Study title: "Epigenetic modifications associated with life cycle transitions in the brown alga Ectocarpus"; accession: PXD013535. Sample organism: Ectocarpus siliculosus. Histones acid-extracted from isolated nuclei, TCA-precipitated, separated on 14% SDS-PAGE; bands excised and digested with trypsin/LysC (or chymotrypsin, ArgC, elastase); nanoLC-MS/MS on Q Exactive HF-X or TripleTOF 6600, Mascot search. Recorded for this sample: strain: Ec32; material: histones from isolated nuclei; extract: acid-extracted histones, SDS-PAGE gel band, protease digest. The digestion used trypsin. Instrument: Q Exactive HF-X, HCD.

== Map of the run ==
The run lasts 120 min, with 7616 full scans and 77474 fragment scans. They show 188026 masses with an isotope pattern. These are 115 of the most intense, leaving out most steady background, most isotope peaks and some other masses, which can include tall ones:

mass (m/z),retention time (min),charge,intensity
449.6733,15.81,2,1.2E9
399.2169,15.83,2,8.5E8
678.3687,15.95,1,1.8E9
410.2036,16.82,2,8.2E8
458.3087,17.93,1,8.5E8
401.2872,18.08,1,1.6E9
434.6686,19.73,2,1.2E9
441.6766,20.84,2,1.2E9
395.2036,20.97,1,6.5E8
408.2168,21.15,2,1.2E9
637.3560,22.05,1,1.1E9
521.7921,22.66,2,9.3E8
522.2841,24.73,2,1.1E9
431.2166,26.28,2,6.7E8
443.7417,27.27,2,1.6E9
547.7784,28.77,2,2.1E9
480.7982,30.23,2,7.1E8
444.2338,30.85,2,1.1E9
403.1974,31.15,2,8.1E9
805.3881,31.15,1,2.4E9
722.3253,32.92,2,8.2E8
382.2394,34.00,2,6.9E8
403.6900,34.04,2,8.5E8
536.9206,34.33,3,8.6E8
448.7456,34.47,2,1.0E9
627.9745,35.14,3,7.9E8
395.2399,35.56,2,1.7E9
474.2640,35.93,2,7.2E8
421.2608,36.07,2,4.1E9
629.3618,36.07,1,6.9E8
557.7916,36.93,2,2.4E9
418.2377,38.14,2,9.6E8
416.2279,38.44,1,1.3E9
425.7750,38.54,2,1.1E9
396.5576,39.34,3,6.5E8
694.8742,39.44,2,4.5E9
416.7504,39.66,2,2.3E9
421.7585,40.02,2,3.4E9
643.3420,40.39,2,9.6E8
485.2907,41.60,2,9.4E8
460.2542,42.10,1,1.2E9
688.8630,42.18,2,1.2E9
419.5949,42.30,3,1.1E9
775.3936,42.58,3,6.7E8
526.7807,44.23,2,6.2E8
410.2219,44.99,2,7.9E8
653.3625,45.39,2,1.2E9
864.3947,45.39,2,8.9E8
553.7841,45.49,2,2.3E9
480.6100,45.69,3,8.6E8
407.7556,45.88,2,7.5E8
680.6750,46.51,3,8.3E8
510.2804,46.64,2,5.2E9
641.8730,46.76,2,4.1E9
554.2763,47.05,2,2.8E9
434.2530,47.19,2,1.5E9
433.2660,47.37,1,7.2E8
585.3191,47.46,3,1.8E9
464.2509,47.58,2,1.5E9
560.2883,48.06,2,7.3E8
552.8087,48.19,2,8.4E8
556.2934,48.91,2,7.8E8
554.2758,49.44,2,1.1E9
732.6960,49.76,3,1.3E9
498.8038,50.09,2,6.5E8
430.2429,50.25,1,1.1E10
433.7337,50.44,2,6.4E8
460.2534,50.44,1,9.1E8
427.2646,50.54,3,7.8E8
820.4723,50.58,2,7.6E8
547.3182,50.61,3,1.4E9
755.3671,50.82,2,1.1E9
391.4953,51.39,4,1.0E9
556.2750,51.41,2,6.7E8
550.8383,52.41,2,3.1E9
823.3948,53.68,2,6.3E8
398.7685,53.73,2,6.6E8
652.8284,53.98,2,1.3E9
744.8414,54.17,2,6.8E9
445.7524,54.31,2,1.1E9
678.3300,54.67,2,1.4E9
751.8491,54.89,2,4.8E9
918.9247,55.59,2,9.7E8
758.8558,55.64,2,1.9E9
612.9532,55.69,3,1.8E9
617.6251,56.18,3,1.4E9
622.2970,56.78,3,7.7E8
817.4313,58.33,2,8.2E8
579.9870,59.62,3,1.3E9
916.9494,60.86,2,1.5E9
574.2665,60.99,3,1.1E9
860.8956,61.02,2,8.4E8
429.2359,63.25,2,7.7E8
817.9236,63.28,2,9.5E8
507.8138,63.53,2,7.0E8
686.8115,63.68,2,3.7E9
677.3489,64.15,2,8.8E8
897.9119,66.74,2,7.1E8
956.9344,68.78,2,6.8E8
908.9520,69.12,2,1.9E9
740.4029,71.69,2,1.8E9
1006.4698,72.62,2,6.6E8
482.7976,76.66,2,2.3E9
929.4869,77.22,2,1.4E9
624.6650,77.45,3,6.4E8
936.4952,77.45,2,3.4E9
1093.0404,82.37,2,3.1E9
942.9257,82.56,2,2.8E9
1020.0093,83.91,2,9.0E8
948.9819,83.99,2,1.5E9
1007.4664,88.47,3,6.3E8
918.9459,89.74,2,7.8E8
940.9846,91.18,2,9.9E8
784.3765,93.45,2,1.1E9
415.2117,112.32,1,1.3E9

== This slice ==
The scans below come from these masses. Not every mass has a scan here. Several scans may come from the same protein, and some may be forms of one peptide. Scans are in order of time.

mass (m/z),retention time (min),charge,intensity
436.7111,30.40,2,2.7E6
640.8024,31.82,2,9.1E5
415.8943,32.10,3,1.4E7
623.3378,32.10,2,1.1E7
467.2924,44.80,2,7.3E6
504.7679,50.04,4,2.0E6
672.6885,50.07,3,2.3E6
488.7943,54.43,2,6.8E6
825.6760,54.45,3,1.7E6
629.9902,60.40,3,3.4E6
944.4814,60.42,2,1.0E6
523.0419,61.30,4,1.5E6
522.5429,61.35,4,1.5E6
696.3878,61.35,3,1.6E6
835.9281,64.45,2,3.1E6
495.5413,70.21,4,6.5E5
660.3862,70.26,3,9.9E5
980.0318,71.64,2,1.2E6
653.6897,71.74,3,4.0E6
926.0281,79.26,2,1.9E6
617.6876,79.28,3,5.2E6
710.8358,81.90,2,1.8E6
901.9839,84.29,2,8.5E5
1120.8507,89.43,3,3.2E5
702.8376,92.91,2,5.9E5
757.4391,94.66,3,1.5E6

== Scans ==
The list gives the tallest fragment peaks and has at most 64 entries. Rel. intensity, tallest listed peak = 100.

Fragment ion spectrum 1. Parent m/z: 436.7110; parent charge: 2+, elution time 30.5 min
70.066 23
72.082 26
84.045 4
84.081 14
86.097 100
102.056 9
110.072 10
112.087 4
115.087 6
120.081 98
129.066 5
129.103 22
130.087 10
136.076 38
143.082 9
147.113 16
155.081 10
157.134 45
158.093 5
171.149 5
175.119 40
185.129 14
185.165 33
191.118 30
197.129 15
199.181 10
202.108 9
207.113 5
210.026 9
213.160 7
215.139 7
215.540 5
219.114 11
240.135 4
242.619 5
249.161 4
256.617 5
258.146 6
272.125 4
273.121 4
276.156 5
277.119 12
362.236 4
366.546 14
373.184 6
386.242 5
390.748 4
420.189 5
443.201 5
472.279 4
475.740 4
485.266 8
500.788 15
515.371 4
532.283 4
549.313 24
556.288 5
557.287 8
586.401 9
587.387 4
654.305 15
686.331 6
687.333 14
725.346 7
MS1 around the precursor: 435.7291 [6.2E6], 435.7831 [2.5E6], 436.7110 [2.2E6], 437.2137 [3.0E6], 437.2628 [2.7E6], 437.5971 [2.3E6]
Likeliest peptide: FAGSSFEK (98%)
Protein: Eukaryotic translation initiation factor 3 subunit H (EIF3, D7FNG1)
Peak labels: 84.045 imm(E-18); 84.081 imm(K-17); 102.056 imm(E); 120.081 imm(F); 129.103 y1-18; 130.087 y1-17; 147.113 y1; 191.118 a2; 219.114 b2; 258.146 y2-18; 276.156 y2; 654.305 y6; 725.346 y7

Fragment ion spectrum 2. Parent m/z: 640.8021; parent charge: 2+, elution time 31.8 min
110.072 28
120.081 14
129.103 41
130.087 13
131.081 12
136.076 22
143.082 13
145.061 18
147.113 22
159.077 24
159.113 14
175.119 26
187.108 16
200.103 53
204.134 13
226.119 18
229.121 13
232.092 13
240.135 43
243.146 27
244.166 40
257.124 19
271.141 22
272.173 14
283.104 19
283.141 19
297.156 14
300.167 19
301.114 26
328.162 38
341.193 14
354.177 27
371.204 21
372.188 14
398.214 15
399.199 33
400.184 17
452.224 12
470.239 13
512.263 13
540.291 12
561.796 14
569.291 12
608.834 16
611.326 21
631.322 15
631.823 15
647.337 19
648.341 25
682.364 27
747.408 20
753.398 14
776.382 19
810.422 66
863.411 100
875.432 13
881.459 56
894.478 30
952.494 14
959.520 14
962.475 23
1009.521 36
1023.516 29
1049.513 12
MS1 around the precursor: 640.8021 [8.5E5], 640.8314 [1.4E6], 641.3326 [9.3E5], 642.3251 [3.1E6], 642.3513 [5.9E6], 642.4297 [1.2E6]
Likeliest peptide: SGSSVSEEELTR (99%)
Protein: vesicle-fusing ATPase (Esi_0021_0146, D7FR02)
Peak labels: 145.061 b2; 175.119 y1; 232.092 b3; 301.114 b4-18; 400.184 b5-18; 647.337 y5; 776.382 y6; 863.411 y7; 962.475 y8; 1049.513 y9

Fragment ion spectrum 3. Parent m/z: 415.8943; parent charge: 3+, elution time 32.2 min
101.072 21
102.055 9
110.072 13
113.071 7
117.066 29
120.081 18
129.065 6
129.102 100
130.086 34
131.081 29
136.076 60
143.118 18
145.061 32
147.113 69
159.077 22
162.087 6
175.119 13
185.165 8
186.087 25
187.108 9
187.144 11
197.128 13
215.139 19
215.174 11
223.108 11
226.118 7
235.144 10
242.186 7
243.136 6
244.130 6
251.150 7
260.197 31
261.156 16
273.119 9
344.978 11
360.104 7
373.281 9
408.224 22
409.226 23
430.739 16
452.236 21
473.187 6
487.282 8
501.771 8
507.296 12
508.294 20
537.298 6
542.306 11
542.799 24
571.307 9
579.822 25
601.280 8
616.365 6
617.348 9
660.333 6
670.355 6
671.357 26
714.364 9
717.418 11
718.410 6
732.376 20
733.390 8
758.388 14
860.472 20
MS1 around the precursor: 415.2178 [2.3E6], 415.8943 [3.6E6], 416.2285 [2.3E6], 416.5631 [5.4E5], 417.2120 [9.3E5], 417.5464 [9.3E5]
Likeliest peptide: SGQIKDDEILK (99%)
Protein: Metacaspase (Esi_0024_0077, D8LJ59)
Peak labels: 101.072 imm(Q); 102.055 imm(E); 117.066 a2; 129.102 y1-18; 130.086 y1-17; 145.061 b2; 147.113 y1; 187.144 y3(2+); 242.186 y2-18; 260.197 y2; 273.119 b3; 360.104 internal DDE; 373.281 y3; 430.739 y7(2+); 473.187 internal DDEI; 487.282 y8(2+); 542.306 y9-18(2+); 542.799 y9-17(2+); 571.307 y10-17(2+); 579.822 y10(2+); 617.348 y5; 714.364 y6-18; 732.376 y6; 860.472 y7

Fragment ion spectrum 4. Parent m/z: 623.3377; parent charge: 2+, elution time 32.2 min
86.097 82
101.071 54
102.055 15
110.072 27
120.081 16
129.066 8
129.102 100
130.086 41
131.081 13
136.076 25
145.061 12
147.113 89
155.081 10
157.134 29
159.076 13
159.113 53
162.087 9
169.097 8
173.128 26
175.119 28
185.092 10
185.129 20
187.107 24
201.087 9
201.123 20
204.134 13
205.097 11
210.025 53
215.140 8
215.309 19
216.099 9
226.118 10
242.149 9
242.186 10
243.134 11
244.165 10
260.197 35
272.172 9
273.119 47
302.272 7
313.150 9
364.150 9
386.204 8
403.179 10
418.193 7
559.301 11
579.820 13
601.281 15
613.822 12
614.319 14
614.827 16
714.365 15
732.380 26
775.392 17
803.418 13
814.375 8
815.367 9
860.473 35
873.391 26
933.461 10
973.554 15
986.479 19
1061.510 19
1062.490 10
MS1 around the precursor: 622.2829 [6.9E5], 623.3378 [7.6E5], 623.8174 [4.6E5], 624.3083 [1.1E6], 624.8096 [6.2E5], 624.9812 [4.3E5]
Same neutral mass as scan 3, at another charge and at about the same time. The peaks in common include that scan's b2, b3, y1, y2, y6, y7 and y10(2+).
Likeliest peptide: SGQIKDDEILK (99%)
Protein: Metacaspase (Esi_0024_0077, D8LJ59)
Peak labels: 86.097 imm(L/I); 101.071 imm(Q); 102.055 imm(E); 129.102 y1-18; 130.086 y1-17; 145.061 b2; 147.113 y1; 242.186 y2-18; 260.197 y2; 273.119 b3; 386.204 b4; 579.820 y10(2+); 614.827 precursor-17(2+); 714.365 y6-18; 732.380 y6; 860.473 y7; 873.391 b8; 973.554 y8; 986.479 b9

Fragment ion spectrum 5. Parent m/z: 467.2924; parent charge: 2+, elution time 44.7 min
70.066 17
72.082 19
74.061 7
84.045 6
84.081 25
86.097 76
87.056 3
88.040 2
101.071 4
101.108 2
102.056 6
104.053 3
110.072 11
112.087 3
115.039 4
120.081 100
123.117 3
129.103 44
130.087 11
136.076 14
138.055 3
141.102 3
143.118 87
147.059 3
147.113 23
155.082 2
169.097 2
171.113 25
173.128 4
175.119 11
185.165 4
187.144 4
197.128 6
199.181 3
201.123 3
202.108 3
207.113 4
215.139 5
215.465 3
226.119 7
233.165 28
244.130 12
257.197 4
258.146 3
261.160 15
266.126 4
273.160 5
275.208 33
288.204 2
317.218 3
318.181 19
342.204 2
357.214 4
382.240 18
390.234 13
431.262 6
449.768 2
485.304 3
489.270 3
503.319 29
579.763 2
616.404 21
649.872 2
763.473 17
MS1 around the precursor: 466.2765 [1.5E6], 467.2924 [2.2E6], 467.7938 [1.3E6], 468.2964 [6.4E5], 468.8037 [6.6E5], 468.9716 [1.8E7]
Likeliest peptide: GLFIIDKK (99%)
Protein: Putative peroxiredoxin ycf42 (ycf42, D1J761)
Peak labels: 84.081 imm(K-17); 86.097 imm(L/I); 88.040 imm(D); 101.108 imm(K); 120.081 imm(F); 129.103 y1-18; 130.087 y1-17; 143.118 a2; 147.113 y1; 171.113 b2; 233.165 internal LF-28; 244.130 internal DK; 257.197 y2-18; 261.160 internal LF; 275.208 y2; 318.181 b3; 342.204 internal IID; 357.214 internal IDK; 382.240 y6(2+); 390.234 y3; 431.262 b4; 485.304 y4-18; 489.270 internal FIID; 503.319 y4; 616.404 y5; 763.473 y6

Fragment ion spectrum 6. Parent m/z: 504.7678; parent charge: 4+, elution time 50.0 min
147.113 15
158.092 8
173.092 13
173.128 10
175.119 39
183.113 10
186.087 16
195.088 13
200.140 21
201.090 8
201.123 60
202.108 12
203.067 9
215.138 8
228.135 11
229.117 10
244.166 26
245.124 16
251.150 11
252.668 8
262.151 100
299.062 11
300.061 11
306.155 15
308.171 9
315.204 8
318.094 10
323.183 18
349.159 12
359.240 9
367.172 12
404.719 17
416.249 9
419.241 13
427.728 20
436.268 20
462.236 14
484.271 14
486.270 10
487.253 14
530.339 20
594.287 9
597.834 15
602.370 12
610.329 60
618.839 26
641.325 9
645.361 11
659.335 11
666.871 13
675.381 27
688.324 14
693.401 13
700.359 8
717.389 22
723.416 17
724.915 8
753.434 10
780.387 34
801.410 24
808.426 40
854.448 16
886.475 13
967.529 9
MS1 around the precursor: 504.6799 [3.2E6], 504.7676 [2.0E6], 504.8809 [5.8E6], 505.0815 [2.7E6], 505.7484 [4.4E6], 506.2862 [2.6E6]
Likeliest peptide: KEISNSYNILHDSGVALR (90%)
Protein: Putative peroxiredoxin ycf42 (ycf42, D1J761)
Peak labels: 158.092 y1-17; 175.119 y1; 323.183 y9(3+); 359.240 y3; 427.728 y8(2+); 484.271 y9(2+); 597.834 y11(2+); 641.325 b6-18; 659.335 b6; 700.359 y7-17; 717.389 y7; 854.448 y8; 967.529 y9
Probable co-eluting peptide: KGHLLTVTRDDLVGQYIGHTAPK, charge 5, m/z 504.68; its peaks: 147.113 y1; 244.166 y2; 315.204 y3; 416.249 y4; 436.268 b4; 610.329 y6; 723.416 y7; 886.475 y8

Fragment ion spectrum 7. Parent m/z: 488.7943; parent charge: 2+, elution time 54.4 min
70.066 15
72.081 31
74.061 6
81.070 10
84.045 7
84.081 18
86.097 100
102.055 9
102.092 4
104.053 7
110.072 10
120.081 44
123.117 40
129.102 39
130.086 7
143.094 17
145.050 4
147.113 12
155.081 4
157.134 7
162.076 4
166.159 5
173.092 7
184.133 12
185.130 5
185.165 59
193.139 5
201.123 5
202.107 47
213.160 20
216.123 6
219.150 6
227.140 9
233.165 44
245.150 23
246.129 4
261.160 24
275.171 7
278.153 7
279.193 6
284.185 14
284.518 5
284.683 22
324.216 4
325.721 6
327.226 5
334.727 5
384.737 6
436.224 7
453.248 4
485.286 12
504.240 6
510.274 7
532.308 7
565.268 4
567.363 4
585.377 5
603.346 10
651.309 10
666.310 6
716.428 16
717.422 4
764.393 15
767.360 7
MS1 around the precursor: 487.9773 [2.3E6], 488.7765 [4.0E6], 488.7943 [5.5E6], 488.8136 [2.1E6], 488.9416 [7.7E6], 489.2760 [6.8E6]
Likeliest peptide: LFLAGSLQK (99%)
Protein: Eukaryotic translation initiation factor 3 subunit H (EIF3, D7FNG1)
Peak labels: 84.045 imm(Q-17); 84.081 imm(K-17); 86.097 imm(L/I); 120.081 imm(F); 129.102 y1-18; 130.086 y1-17; 147.113 y1; 233.165 a2; 261.160 b2; 275.171 y2; 532.308 y5; 603.346 y6; 716.428 y7

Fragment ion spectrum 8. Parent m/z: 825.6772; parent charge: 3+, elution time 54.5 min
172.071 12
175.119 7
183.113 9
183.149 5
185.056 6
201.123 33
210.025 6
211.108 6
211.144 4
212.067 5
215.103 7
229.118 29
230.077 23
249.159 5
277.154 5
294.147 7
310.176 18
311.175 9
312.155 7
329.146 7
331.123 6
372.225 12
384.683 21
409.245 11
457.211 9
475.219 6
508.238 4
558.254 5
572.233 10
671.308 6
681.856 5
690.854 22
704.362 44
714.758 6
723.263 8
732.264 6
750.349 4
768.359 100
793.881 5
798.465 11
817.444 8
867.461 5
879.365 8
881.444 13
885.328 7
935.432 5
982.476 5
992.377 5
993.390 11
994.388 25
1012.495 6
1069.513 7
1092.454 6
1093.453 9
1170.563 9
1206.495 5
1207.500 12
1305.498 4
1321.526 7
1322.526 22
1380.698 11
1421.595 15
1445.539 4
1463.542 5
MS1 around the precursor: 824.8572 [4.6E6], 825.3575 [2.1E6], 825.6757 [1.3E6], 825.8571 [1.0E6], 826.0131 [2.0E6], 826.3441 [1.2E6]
Likeliest peptide: DNTGDEEDNKDETMIPVDYM(+15.99)K (90%)
Protein: Metacaspase (Esi_0024_0077, D8LJ59)
Peak labels: 212.067 b2-18; 230.077 b2; 294.147 y2; 312.155 internal PVD; 331.123 b3; 384.683 y6(2+); 457.211 y3; 475.219 internal ETMI; 508.238 y4-64; 572.233 y4; 671.308 y5; 704.362 y6-64; 723.263 b13-18(2+); 732.264 b13(2+); 750.349 y6-18; 768.359 y6; 817.444 y7-64; 881.444 y7; 1012.495 y8; 1445.539 b13-18; 1463.542 b13

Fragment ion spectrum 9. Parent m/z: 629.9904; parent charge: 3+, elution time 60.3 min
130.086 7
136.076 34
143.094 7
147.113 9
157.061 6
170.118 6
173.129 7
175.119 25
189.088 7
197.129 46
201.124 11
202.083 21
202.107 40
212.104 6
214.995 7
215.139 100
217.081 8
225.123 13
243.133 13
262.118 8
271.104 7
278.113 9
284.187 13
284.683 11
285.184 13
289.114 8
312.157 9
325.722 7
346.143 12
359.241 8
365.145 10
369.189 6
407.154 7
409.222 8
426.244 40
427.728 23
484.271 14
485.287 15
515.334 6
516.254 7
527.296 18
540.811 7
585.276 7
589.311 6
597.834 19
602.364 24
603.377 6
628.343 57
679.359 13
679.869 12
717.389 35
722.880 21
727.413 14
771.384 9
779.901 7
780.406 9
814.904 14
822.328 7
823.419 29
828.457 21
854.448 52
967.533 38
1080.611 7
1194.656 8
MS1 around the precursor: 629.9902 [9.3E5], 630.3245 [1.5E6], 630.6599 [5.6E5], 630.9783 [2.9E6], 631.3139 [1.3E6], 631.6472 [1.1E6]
Relative to scan 6, the neutral mass is about 128.09 Da lighter. Recurring here: scan 6's y1, y3, y7, y8, y8(2+), y9, y9(2+) and y11(2+).
Likeliest peptide: EISNSYNILHDSGVALR (99%)
Protein: Putative peroxiredoxin ycf42 (ycf42, D1J761)
Peak labels: 136.076 imm(Y); 173.129 internal IS-28; 175.119 y1; 201.124 internal IS; 202.083 internal SN; 215.139 a2; 225.123 b2-18; 243.133 b2; 271.104 internal SNS-18; 278.113 internal YN; 289.114 internal SNS; 312.157 b3-18; 359.241 y3; 365.145 internal NSY; 427.728 y8(2+); 484.271 y9(2+); 515.334 y5; 540.811 y10(2+); 597.834 y11(2+); 602.364 y6; 679.359 y12(2+); 717.389 y7; 722.880 y13(2+); 771.384 y14-17(2+); 779.901 y14(2+); 780.406 y14(2+) 13C; 814.904 y15-17(2+); 823.419 y15(2+); 854.448 y8; 967.533 y9; 1080.611 y10; 1194.656 y11
Probable co-eluting peptide: DTFNSAGEIQTVTTPPGR, charge 3, m/z 630.98; its peaks: 217.081 b2; 426.244 y4; 527.296 y5; 628.343 y6; 727.413 y7; 822.328 b8; 828.457 y8

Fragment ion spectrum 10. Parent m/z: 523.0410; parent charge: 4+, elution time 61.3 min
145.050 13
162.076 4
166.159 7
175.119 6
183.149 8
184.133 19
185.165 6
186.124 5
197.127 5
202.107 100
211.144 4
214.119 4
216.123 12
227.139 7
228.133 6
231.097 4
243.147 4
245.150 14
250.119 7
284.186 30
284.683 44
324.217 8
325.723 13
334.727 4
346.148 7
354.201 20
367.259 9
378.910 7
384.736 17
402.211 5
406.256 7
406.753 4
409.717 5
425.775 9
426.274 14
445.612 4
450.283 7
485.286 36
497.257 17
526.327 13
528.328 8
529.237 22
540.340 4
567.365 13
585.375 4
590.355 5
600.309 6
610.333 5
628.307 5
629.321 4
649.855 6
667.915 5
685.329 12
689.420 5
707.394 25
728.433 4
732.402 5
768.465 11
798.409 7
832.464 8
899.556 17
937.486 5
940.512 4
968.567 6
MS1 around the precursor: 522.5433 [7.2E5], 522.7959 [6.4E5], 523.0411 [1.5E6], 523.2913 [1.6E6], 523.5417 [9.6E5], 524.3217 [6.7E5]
Likeliest peptide: REEGGVGLLN(+0.98)YPLVSDIKK as its M+1 isotope (75%)
Protein: Putative peroxiredoxin ycf42 (ycf42, D1J761), if the peptide is right
Peak labels: 450.283 y8(2+); 529.237 b5; 590.355 y5; 600.309 a6; 628.307 b6; 685.329 b7; 689.420 y6; 798.409 b8; 899.556 y8

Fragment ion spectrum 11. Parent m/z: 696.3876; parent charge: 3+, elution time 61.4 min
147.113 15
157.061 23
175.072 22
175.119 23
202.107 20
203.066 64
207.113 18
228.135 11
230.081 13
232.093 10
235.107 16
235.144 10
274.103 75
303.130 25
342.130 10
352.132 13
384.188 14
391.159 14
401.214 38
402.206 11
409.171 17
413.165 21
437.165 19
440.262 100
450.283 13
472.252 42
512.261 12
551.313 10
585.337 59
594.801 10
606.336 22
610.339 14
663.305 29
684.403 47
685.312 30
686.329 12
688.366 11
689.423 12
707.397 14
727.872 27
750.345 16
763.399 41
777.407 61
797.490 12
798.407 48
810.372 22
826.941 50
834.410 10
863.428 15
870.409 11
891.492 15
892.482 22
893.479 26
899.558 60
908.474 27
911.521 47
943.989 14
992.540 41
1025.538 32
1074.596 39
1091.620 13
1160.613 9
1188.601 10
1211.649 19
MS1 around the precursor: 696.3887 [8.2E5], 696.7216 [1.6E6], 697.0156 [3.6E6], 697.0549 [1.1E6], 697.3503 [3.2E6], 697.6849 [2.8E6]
Likeliest peptide: REEGGVGLLNYPLVSDIKK (90%)
Protein: Putative peroxiredoxin ycf42 (ycf42, D1J761)
Peak labels: 147.113 y1; 450.283 y8(2+); 594.801 b11(2+); 689.423 y6; 798.407 b8; 893.479 b9-18; 899.558 y8; 1025.538 b10; 1160.613 a11; 1188.601 b11
Probable co-eluting peptide: SDAYVVNEHYNIVLAPER, charge 3, m/z 697.02; its peaks: 175.119 y1; 203.066 b2; 274.103 b3; 401.214 y3; 437.165 b4; 472.252 y4; 585.337 y5; 684.403 y6; 797.490 y7; 1074.596 y9; 1211.649 y10

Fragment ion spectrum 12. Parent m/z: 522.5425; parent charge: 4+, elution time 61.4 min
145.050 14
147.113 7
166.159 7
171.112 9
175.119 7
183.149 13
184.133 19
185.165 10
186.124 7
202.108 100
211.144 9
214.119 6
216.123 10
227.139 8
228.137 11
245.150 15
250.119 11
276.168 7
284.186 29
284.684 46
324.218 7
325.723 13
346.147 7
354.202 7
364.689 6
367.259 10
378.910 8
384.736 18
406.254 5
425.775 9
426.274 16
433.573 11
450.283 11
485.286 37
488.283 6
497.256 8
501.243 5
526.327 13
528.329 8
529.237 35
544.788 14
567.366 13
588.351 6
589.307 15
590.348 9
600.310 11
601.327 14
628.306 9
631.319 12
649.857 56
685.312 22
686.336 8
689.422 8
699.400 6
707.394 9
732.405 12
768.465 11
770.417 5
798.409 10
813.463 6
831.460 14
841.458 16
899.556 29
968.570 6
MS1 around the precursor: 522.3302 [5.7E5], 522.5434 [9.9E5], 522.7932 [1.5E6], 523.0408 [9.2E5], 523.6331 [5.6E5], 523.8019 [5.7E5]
Same neutral mass as scan 11, in a different charge state and at about the same time. Recurring here: scan 11's b8, y1, y6, y8 and y8(2+).
Likeliest peptide: REEGGVGLLNYPLVSDIKK (90%)
Protein: Putative peroxiredoxin ycf42 (ycf42, D1J761)
Peak labels: 147.113 y1; 450.283 y8(2+); 501.243 a5; 529.237 b5; 590.348 y5; 600.310 a6; 628.306 b6; 689.422 y6; 770.417 a8; 798.409 b8; 899.556 y8

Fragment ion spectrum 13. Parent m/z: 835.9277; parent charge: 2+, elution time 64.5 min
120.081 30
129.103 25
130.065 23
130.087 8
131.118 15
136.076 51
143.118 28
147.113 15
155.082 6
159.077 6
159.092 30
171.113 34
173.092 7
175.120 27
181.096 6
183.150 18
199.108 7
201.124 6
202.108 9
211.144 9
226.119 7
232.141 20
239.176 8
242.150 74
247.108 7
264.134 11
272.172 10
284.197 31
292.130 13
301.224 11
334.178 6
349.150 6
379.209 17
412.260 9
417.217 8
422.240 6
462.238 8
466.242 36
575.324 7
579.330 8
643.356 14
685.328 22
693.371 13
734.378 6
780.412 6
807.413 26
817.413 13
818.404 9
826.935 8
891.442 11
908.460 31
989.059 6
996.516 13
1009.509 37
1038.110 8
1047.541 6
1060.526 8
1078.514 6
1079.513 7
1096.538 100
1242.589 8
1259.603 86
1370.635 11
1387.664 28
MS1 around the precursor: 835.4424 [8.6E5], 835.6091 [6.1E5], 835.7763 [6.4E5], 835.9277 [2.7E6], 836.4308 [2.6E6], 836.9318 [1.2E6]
Likeliest peptide: GIIQYSTTNNLSFGR (99%)
Protein: Putative peroxiredoxin ycf42 (ycf42, D1J761)
Peak labels: 120.081 imm(F); 136.076 imm(Y); 143.118 a2; 171.113 b2; 175.120 y1; 201.124 internal LS; 232.141 y2; 242.150 internal IQ; 264.134 internal QY-28; 284.197 b3; 292.130 internal QY; 379.209 y3; 412.260 b4; 462.238 internal NLSF; 466.242 y4; 575.324 b5; 579.330 y5; 685.328 y12-18(2+); 693.371 y6; 807.413 y7; 891.442 y8-17; 908.460 y8; 1009.509 y9; 1079.513 y10-17; 1096.538 y10; 1242.589 y11-17; 1259.603 y11; 1370.635 y12-17; 1387.664 y12

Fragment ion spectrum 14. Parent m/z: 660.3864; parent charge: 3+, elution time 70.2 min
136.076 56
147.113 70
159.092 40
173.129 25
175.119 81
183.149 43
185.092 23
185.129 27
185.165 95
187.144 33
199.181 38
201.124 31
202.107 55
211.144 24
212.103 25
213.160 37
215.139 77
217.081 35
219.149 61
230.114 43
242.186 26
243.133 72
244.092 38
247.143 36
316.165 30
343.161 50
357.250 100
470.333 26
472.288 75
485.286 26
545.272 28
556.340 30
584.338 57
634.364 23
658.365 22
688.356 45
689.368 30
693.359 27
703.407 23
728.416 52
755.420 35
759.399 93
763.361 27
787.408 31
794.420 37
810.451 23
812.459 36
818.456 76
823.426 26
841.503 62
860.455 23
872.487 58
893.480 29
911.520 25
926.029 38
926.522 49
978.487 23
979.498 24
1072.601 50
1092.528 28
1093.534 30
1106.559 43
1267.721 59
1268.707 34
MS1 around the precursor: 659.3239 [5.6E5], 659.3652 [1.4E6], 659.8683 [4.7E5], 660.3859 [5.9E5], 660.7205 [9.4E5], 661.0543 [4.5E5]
Likeliest peptide: KNEVIKPSEILEELPIK (99%)
Protein: Eukaryotic translation initiation factor 3 subunit H (EIF3, D7FNG1)
Peak labels: 147.113 y1; 242.186 y2-18; 357.250 y3; 470.333 y4; 584.338 b5; 634.364 y11(2+); 728.416 y6; 755.420 b13(2+); 841.503 y7; 926.029 y16(2+); 1267.721 y11

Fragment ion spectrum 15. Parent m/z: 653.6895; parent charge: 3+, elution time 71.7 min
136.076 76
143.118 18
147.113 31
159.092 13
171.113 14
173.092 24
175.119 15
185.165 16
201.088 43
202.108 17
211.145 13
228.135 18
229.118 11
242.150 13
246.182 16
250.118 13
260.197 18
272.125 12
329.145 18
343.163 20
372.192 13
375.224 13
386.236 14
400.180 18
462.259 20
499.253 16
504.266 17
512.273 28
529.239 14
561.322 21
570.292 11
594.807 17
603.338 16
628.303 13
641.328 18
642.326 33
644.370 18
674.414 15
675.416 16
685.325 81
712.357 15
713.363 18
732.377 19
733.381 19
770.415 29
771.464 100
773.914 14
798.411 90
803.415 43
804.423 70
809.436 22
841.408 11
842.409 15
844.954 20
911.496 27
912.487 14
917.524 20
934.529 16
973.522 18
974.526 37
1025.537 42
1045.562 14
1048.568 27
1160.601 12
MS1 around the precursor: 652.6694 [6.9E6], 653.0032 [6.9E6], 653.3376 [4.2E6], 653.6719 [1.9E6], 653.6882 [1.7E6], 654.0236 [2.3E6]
Relative to scan 12, the neutral mass is about 128.09 Da lighter. Shared peaks include scan 12's b5, b6, b8 and y1. Shifted by that mass, divided by the ion's charge: that scan's y5 to 462.259 (y4 here), y6 to 561.322 (y5 here), y8 to 771.464 (y7 here), y8(2+) to 386.236 (y7(2+) here).
Likeliest peptide: REEGGVGLLNYPLVSDIK (99%)
Protein: Putative peroxiredoxin ycf42 (ycf42, D1J761)
Peak labels: 136.076 imm(Y); 143.118 internal GL-28; 147.113 y1; 171.113 internal GL; 211.145 internal PL; 228.135 internal LN; 229.118 internal DI; 260.197 y2; 343.163 b7(2+); 375.224 y3; 386.236 y7(2+); 462.259 y4; 504.266 b10-18(2+); 512.273 internal PLVSD; 529.239 b5; 561.322 y5; 594.807 b11(2+); 628.303 b6; 674.414 y6; 685.325 b7; 770.415 a8; 771.464 y7; 798.411 b8; 911.496 b9; 934.529 y8; 1025.537 b10; 1048.568 y9
Probable co-eluting peptide: AEQAVAAAEAAGIAEVEEVK, charge 3, m/z 652.67; its peaks: 201.088 b2; 246.182 y2; 329.145 b3; 499.253 b5; 570.292 b6; 603.338 y5; 641.328 b7; 732.377 y6; 803.415 y7; 841.408 b9; 973.522 y9

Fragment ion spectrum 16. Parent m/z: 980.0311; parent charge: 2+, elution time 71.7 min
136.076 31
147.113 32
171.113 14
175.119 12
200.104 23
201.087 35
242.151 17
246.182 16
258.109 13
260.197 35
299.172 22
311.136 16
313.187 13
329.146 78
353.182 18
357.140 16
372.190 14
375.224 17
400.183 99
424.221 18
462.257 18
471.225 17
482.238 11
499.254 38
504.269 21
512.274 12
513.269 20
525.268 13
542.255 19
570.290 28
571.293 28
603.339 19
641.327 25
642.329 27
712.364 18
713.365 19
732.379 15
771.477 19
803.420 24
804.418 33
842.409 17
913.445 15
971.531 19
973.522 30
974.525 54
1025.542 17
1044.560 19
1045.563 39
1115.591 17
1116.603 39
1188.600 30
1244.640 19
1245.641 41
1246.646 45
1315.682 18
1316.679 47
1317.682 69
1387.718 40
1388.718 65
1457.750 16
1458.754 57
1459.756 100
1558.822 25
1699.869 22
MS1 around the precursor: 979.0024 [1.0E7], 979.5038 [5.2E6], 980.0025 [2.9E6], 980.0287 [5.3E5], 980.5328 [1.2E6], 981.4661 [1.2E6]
Same neutral mass as scan 15, in a different charge state and at about the same time. Recurring here: scan 15's b10, y1, y2, y3 and y4.
Likeliest peptide: REEGGVGLLNYPLVSDIK (90%)
Protein: Putative peroxiredoxin ycf42 (ycf42, D1J761)
Peak labels: 136.076 imm(Y); 147.113 y1; 260.197 y2; 375.224 y3; 462.257 y4; 504.269 b10-18(2+); 513.269 b10(2+); 1025.542 b10; 1188.600 b11; 1699.869 b16
Probable co-eluting peptide: AEQAVAAAEAAGIAEVEEVK, charge 2, m/z 978.50; its peaks: 201.087 b2; 246.182 y2; 329.146 b3; 400.183 b4; 499.254 b5; 570.290 b6; 603.339 y5; 641.327 b7; 712.364 b8; 732.379 y6; 803.420 y7; 973.522 y9; 1044.560 y10; 1115.591 y11; 1244.640 y12; 1315.682 y13; 1457.750 y15

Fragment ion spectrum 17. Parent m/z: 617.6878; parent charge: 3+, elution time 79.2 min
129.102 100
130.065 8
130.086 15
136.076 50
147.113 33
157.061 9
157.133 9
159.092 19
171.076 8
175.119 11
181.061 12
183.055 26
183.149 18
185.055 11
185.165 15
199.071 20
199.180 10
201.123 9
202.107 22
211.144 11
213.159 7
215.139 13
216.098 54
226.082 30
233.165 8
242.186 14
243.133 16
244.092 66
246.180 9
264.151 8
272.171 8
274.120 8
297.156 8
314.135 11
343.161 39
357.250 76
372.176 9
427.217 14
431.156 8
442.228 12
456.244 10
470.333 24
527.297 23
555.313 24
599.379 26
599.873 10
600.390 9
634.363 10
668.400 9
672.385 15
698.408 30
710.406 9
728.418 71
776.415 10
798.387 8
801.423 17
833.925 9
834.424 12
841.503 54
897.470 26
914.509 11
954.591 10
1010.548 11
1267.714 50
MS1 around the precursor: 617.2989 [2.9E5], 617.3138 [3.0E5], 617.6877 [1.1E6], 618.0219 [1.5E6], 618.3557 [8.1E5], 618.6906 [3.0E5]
Compared with scan 14, this peptide measures about 128.10 Da lighter. Recurring here: scan 14's y1, y3, y4, y6, y7, y11 and y11(2+). Shifted by that mass: that scan's b5 to 456.244 (b4 here).
Likeliest peptide: NEVIKPSEILEELPIK (99%)
Protein: Eukaryotic translation initiation factor 3 subunit H (EIF3, D7FNG1)
Peak labels: 129.102 y1-18; 130.086 y1-17; 147.113 y1; 183.149 internal LP-28; 185.165 internal VI-28; 211.144 internal LP; 213.159 internal VI; 215.139 internal EI-28; 216.098 a2; 226.082 b2-18; 242.186 y2-18; 243.133 internal EI; 244.092 b2; 314.135 internal PSE; 343.161 b3; 357.250 y3; 372.176 internal LEE; 427.217 internal PSEI; 442.228 internal KPSE; 456.244 b4; 470.333 y4; 599.379 y5; 634.363 y11(2+); 698.408 y12(2+); 710.406 y6-18; 728.418 y6; 841.503 y7; 897.470 b8; 954.591 y8; 1010.548 b9; 1267.714 y11

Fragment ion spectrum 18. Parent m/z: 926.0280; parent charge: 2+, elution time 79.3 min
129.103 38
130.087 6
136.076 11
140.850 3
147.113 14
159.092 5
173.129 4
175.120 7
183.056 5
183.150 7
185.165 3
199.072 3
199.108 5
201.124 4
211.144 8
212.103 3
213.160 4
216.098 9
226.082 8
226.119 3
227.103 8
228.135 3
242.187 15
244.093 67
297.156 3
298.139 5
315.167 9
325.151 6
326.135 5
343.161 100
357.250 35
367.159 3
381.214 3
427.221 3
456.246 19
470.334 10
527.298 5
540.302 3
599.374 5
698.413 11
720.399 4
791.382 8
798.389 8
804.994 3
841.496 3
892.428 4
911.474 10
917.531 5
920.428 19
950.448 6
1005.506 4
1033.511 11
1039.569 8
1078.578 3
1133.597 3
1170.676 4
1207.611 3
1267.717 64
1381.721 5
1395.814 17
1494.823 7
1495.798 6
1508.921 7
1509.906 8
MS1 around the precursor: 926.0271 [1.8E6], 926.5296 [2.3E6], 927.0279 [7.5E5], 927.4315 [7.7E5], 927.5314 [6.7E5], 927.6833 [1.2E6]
Same neutral mass as scan 17, at another charge and at about the same time. Shared peaks include that scan's b3, b4, y1, y3, y4, y5, y11 and y12(2+).
Likeliest peptide: NEVIKPSEILEELPIK (99%)
Protein: Eukaryotic translation initiation factor 3 subunit H (EIF3, D7FNG1)
Peak labels: 129.103 y1-18; 130.087 y1-17; 147.113 y1; 183.150 internal LP-28; 185.165 internal VI-28; 211.144 internal LP; 213.160 internal VI; 216.098 a2; 226.082 b2-18; 242.187 y2-18; 244.093 b2; 315.167 a3; 325.151 b3-18; 326.135 b3-17; 343.161 b3; 357.250 y3; 427.221 internal PSEI; 456.246 b4; 470.334 y4; 540.302 internal PSEIL; 599.374 y5; 698.413 y12(2+); 1267.717 y11; 1381.721 b12; 1395.814 y12

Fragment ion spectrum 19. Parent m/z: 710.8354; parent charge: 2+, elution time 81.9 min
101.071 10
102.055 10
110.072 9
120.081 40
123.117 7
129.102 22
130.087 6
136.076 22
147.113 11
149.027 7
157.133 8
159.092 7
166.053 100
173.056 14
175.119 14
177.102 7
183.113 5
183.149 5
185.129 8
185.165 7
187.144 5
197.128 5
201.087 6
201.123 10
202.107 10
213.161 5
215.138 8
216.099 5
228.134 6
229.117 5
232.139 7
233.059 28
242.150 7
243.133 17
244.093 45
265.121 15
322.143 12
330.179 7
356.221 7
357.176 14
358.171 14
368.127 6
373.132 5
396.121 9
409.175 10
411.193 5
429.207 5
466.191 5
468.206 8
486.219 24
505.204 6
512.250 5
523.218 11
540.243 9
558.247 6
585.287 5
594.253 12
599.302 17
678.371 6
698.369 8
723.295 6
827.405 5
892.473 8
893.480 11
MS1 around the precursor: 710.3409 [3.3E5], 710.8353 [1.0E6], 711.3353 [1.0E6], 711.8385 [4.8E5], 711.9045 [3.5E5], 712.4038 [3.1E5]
Likeliest peptide: DGALELVEAGGSGVM(+15.99) (99%)
Protein: Metacaspase (Esi_0024_0077, D8LJ59)
Peak labels: 102.055 imm(E); 157.133 internal AL-28; 166.053 y1; 173.056 b2; 185.129 internal AL; 185.165 internal LV-28; 201.087 internal EA; 201.123 y2-64; 213.161 internal LV; 215.138 internal LE-28; 216.099 a3; 229.117 internal VE; 242.150 internal GAL; 243.133 internal LE; 244.093 b3; 265.121 y2; 322.143 y3; 357.176 b4; 409.175 y4; 466.191 y5; 468.206 b5-18; 486.219 b5; 505.204 y6-18; 523.218 y6; 594.253 y7; 599.302 b6; 698.369 b7; 723.295 y8; 827.405 b8

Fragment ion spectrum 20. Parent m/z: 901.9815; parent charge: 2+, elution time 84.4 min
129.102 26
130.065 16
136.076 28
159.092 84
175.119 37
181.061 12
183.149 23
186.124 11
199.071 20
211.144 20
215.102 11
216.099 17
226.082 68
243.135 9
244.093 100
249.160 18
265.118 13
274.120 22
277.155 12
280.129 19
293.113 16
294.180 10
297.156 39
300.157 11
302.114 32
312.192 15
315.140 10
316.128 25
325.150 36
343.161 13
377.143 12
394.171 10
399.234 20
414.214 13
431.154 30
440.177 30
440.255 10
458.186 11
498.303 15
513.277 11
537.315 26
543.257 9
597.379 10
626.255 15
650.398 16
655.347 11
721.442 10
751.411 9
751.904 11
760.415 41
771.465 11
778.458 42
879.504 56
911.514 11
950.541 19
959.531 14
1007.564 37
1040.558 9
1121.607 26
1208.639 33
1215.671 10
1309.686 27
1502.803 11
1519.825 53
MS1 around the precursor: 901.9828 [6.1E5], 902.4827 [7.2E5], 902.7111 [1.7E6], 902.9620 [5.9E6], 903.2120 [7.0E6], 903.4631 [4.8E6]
Likeliest peptide: EEGGVGLLNYPLVSDIK (60%); or GGLEALASATTQRGFAPR (10%)
Protein: Putative peroxiredoxin ycf42 (ycf42, D1J761), if the peptide is right
Peak labels for the leading candidate: 129.102 y1-18; 136.076 imm(Y); 771.465 y7
Probable co-eluting peptide: ENVDWEYLEGAWVVKGNVPLTSNGATGAISFKR, charge 4, m/z 902.71; its peaks: 175.119 y1; 244.093 b2; 343.161 b3; 458.186 b4; 537.315 y4; 650.398 y5; 778.458 y7; 879.504 y8; 950.541 y9; 1007.564 y10; 1121.607 y11; 1208.639 y12; 1309.686 y13; 1519.825 y15

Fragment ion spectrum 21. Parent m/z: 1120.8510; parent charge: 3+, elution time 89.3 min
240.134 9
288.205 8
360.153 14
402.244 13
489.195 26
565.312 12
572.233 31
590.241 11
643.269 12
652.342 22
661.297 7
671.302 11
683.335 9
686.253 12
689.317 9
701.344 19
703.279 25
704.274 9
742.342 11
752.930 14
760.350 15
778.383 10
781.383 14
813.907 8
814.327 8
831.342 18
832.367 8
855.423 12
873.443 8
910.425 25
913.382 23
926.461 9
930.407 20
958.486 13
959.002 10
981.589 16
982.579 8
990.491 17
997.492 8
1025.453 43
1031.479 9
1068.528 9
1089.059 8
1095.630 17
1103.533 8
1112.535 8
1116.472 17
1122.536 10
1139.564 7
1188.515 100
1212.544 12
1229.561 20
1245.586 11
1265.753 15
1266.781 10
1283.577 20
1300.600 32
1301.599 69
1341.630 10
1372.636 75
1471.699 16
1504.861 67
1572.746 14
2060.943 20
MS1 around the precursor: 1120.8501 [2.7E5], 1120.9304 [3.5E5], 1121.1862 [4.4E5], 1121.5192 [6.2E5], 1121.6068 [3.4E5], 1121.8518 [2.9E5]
Likeliest peptide: M(+15.99)NNNNVQVGEIAPDFETVAIYDEESYNIR (99%)
Protein: Putative peroxiredoxin ycf42 (ycf42, D1J761)
Peak labels: 288.205 y2; 360.153 internal PDF; 402.244 y3; 489.195 internal PDFE; 565.312 y4; 590.241 internal PDFET; 652.342 y5; 686.253 b6-17; 689.317 internal PDFETV; 703.279 b6; 781.383 y6; 831.342 b7; 910.425 y7; 913.382 b8-17; 930.407 b8; 1025.453 y8; 1116.472 b10; 1188.515 y9; 1212.544 b11-17; 1229.561 b11; 1283.577 b12-17; 1300.600 b12; 1301.599 y10; 1372.636 y11; 1471.699 y12; 1572.746 y13; 2060.943 y17

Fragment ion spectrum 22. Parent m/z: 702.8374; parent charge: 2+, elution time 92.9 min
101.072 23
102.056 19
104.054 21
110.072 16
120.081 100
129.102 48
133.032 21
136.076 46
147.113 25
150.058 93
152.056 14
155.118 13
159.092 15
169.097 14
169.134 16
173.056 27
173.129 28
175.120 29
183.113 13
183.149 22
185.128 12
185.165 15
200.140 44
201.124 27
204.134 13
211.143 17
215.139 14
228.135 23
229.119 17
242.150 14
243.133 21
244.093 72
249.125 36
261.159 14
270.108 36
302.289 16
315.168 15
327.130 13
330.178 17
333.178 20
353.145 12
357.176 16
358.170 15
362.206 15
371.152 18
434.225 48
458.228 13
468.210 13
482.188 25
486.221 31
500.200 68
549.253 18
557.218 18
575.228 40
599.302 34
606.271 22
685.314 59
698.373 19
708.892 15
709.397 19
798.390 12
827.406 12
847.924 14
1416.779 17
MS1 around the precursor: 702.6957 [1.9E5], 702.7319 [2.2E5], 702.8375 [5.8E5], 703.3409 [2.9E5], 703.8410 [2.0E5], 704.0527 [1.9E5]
Against scan 19, the neutral mass is about 16.00 Da lighter. The peaks in common include scan 19's b2, b3, b4, b5, b6, b7 and b8. Shifted by that mass: that scan's y1 to 150.058, y2 to 249.125.
Likeliest peptide: DGALELVEAGGSGVM (99%)
Protein: Metacaspase (Esi_0024_0077, D8LJ59)
Peak labels: 102.056 imm(E); 104.054 imm(M); 150.058 y1; 173.056 b2; 242.150 internal GAL; 244.093 b3; 249.125 y2; 357.176 b4; 458.228 a5; 468.210 b5-18; 486.221 b5; 599.302 b6; 698.373 b7; 827.406 b8

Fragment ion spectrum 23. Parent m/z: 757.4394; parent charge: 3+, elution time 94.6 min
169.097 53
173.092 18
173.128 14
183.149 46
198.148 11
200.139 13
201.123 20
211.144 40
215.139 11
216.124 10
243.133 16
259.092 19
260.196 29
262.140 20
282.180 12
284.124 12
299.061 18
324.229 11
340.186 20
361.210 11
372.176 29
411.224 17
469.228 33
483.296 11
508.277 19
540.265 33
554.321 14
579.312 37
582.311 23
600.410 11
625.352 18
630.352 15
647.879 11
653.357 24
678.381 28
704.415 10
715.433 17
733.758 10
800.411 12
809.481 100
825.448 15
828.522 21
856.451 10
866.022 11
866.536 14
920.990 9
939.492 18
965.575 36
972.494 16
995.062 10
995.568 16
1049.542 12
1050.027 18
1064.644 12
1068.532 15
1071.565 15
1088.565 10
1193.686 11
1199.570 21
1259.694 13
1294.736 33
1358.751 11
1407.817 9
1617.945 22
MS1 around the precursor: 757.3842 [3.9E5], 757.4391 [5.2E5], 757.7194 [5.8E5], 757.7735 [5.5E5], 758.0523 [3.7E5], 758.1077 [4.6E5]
Likeliest peptide: APIEEIPLITEVHIDGLAVLK (99%)
Protein: Eukaryotic translation initiation factor 3 subunit H (EIF3, D7FNG1)
Peak labels: 169.097 b2; 183.149 internal PI-28; 211.144 internal PI; 215.139 internal IT; 243.133 internal IE; 259.092 internal EE; 260.196 y2; 282.180 b3; 324.229 internal IPL; 340.186 internal PIE; 372.176 internal IEE; 411.224 b4; 469.228 internal PIEE; 483.296 y9(2+); 540.265 b5; 554.321 internal PLITE; 582.311 internal PIEEI; 600.410 y6; 625.352 a6; 647.879 y12(2+); 653.357 b6; 704.415 y13(2+); 715.433 y7; 733.758 y20(3+); 809.481 y15(2+); 828.522 y8; 866.022 y16(2+); 965.575 y9; 995.062 y18(2+); 995.568 y18(2+) 13C; 1064.644 y10; 1193.686 y11; 1294.736 y12; 1407.817 y13; 1617.945 y15

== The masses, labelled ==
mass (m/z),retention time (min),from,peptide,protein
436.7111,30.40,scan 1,FAGSSFEK,EIF3
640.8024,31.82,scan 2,SGSSVSEEELTR,vesicle-fusing ATPase (D7FR02)
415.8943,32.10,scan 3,SGQIKDDEILK,Metacaspase (D8LJ59)
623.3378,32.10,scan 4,SGQIKDDEILK,Metacaspase (D8LJ59)
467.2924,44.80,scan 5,GLFIIDKK,ycf42
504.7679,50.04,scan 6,KEISNSYNILHDSGVALR,ycf42
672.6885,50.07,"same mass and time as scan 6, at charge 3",KEISNSYNILHDSGVALR,ycf42
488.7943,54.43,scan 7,LFLAGSLQK,EIF3
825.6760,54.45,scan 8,DNTGDEEDNKDETMIPVDYM(+15.99)K,Metacaspase (D8LJ59)
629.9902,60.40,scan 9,EISNSYNILHDSGVALR,ycf42
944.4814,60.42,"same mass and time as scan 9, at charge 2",EISNSYNILHDSGVALR,ycf42
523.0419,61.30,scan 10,REEGGVGLLN(+0.98)YPLVSDIKK as its M+1 isotope (uncertain),"ycf42, if the peptide is right"
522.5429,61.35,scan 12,REEGGVGLLNYPLVSDIKK,ycf42
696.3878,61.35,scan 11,REEGGVGLLNYPLVSDIKK,ycf42
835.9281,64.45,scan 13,GIIQYSTTNNLSFGR,ycf42
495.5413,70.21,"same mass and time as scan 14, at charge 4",KNEVIKPSEILEELPIK,EIF3
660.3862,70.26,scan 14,KNEVIKPSEILEELPIK,EIF3
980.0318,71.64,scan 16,REEGGVGLLNYPLVSDIK,ycf42
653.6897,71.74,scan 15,REEGGVGLLNYPLVSDIK,ycf42
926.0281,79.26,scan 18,NEVIKPSEILEELPIK,EIF3
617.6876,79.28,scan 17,NEVIKPSEILEELPIK,EIF3
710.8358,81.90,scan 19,DGALELVEAGGSGVM(+15.99),Metacaspase (D8LJ59)
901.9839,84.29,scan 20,EEGGVGLLNYPLVSDIK (uncertain),"ycf42, if the peptide is right"
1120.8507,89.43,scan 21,M(+15.99)NNNNVQVGEIAPDFETVAIYDEESYNIR,ycf42
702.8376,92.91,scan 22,DGALELVEAGGSGVM,Metacaspase (D8LJ59)
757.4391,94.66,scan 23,APIEEIPLITEVHIDGLAVLK,EIF3

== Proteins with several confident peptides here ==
- Scans 1, 7, 14, 17, 18 and 23: 5 peptides of Eukaryotic translation initiation factor 3 subunit H (EIF3, D7FNG1). These scans cover residues 13-33, 171-187 and 315-331 of its 333 residues.
- Scans 3, 4, 8, 19 and 22: 3 peptides of Metacaspase (Esi_0024_0077, D8LJ59). These scans cover residues 255-286 and 321-335 of its 354 residues.
- Scans 5, 6, 9, 11, 12, 13, 15, 16 and 21: 7 peptides of Putative peroxiredoxin ycf42 (ycf42, D1J761). These scans cover residues 1-29 and 92-150 of its 186 residues. Scans 10 and 20 may belong here too.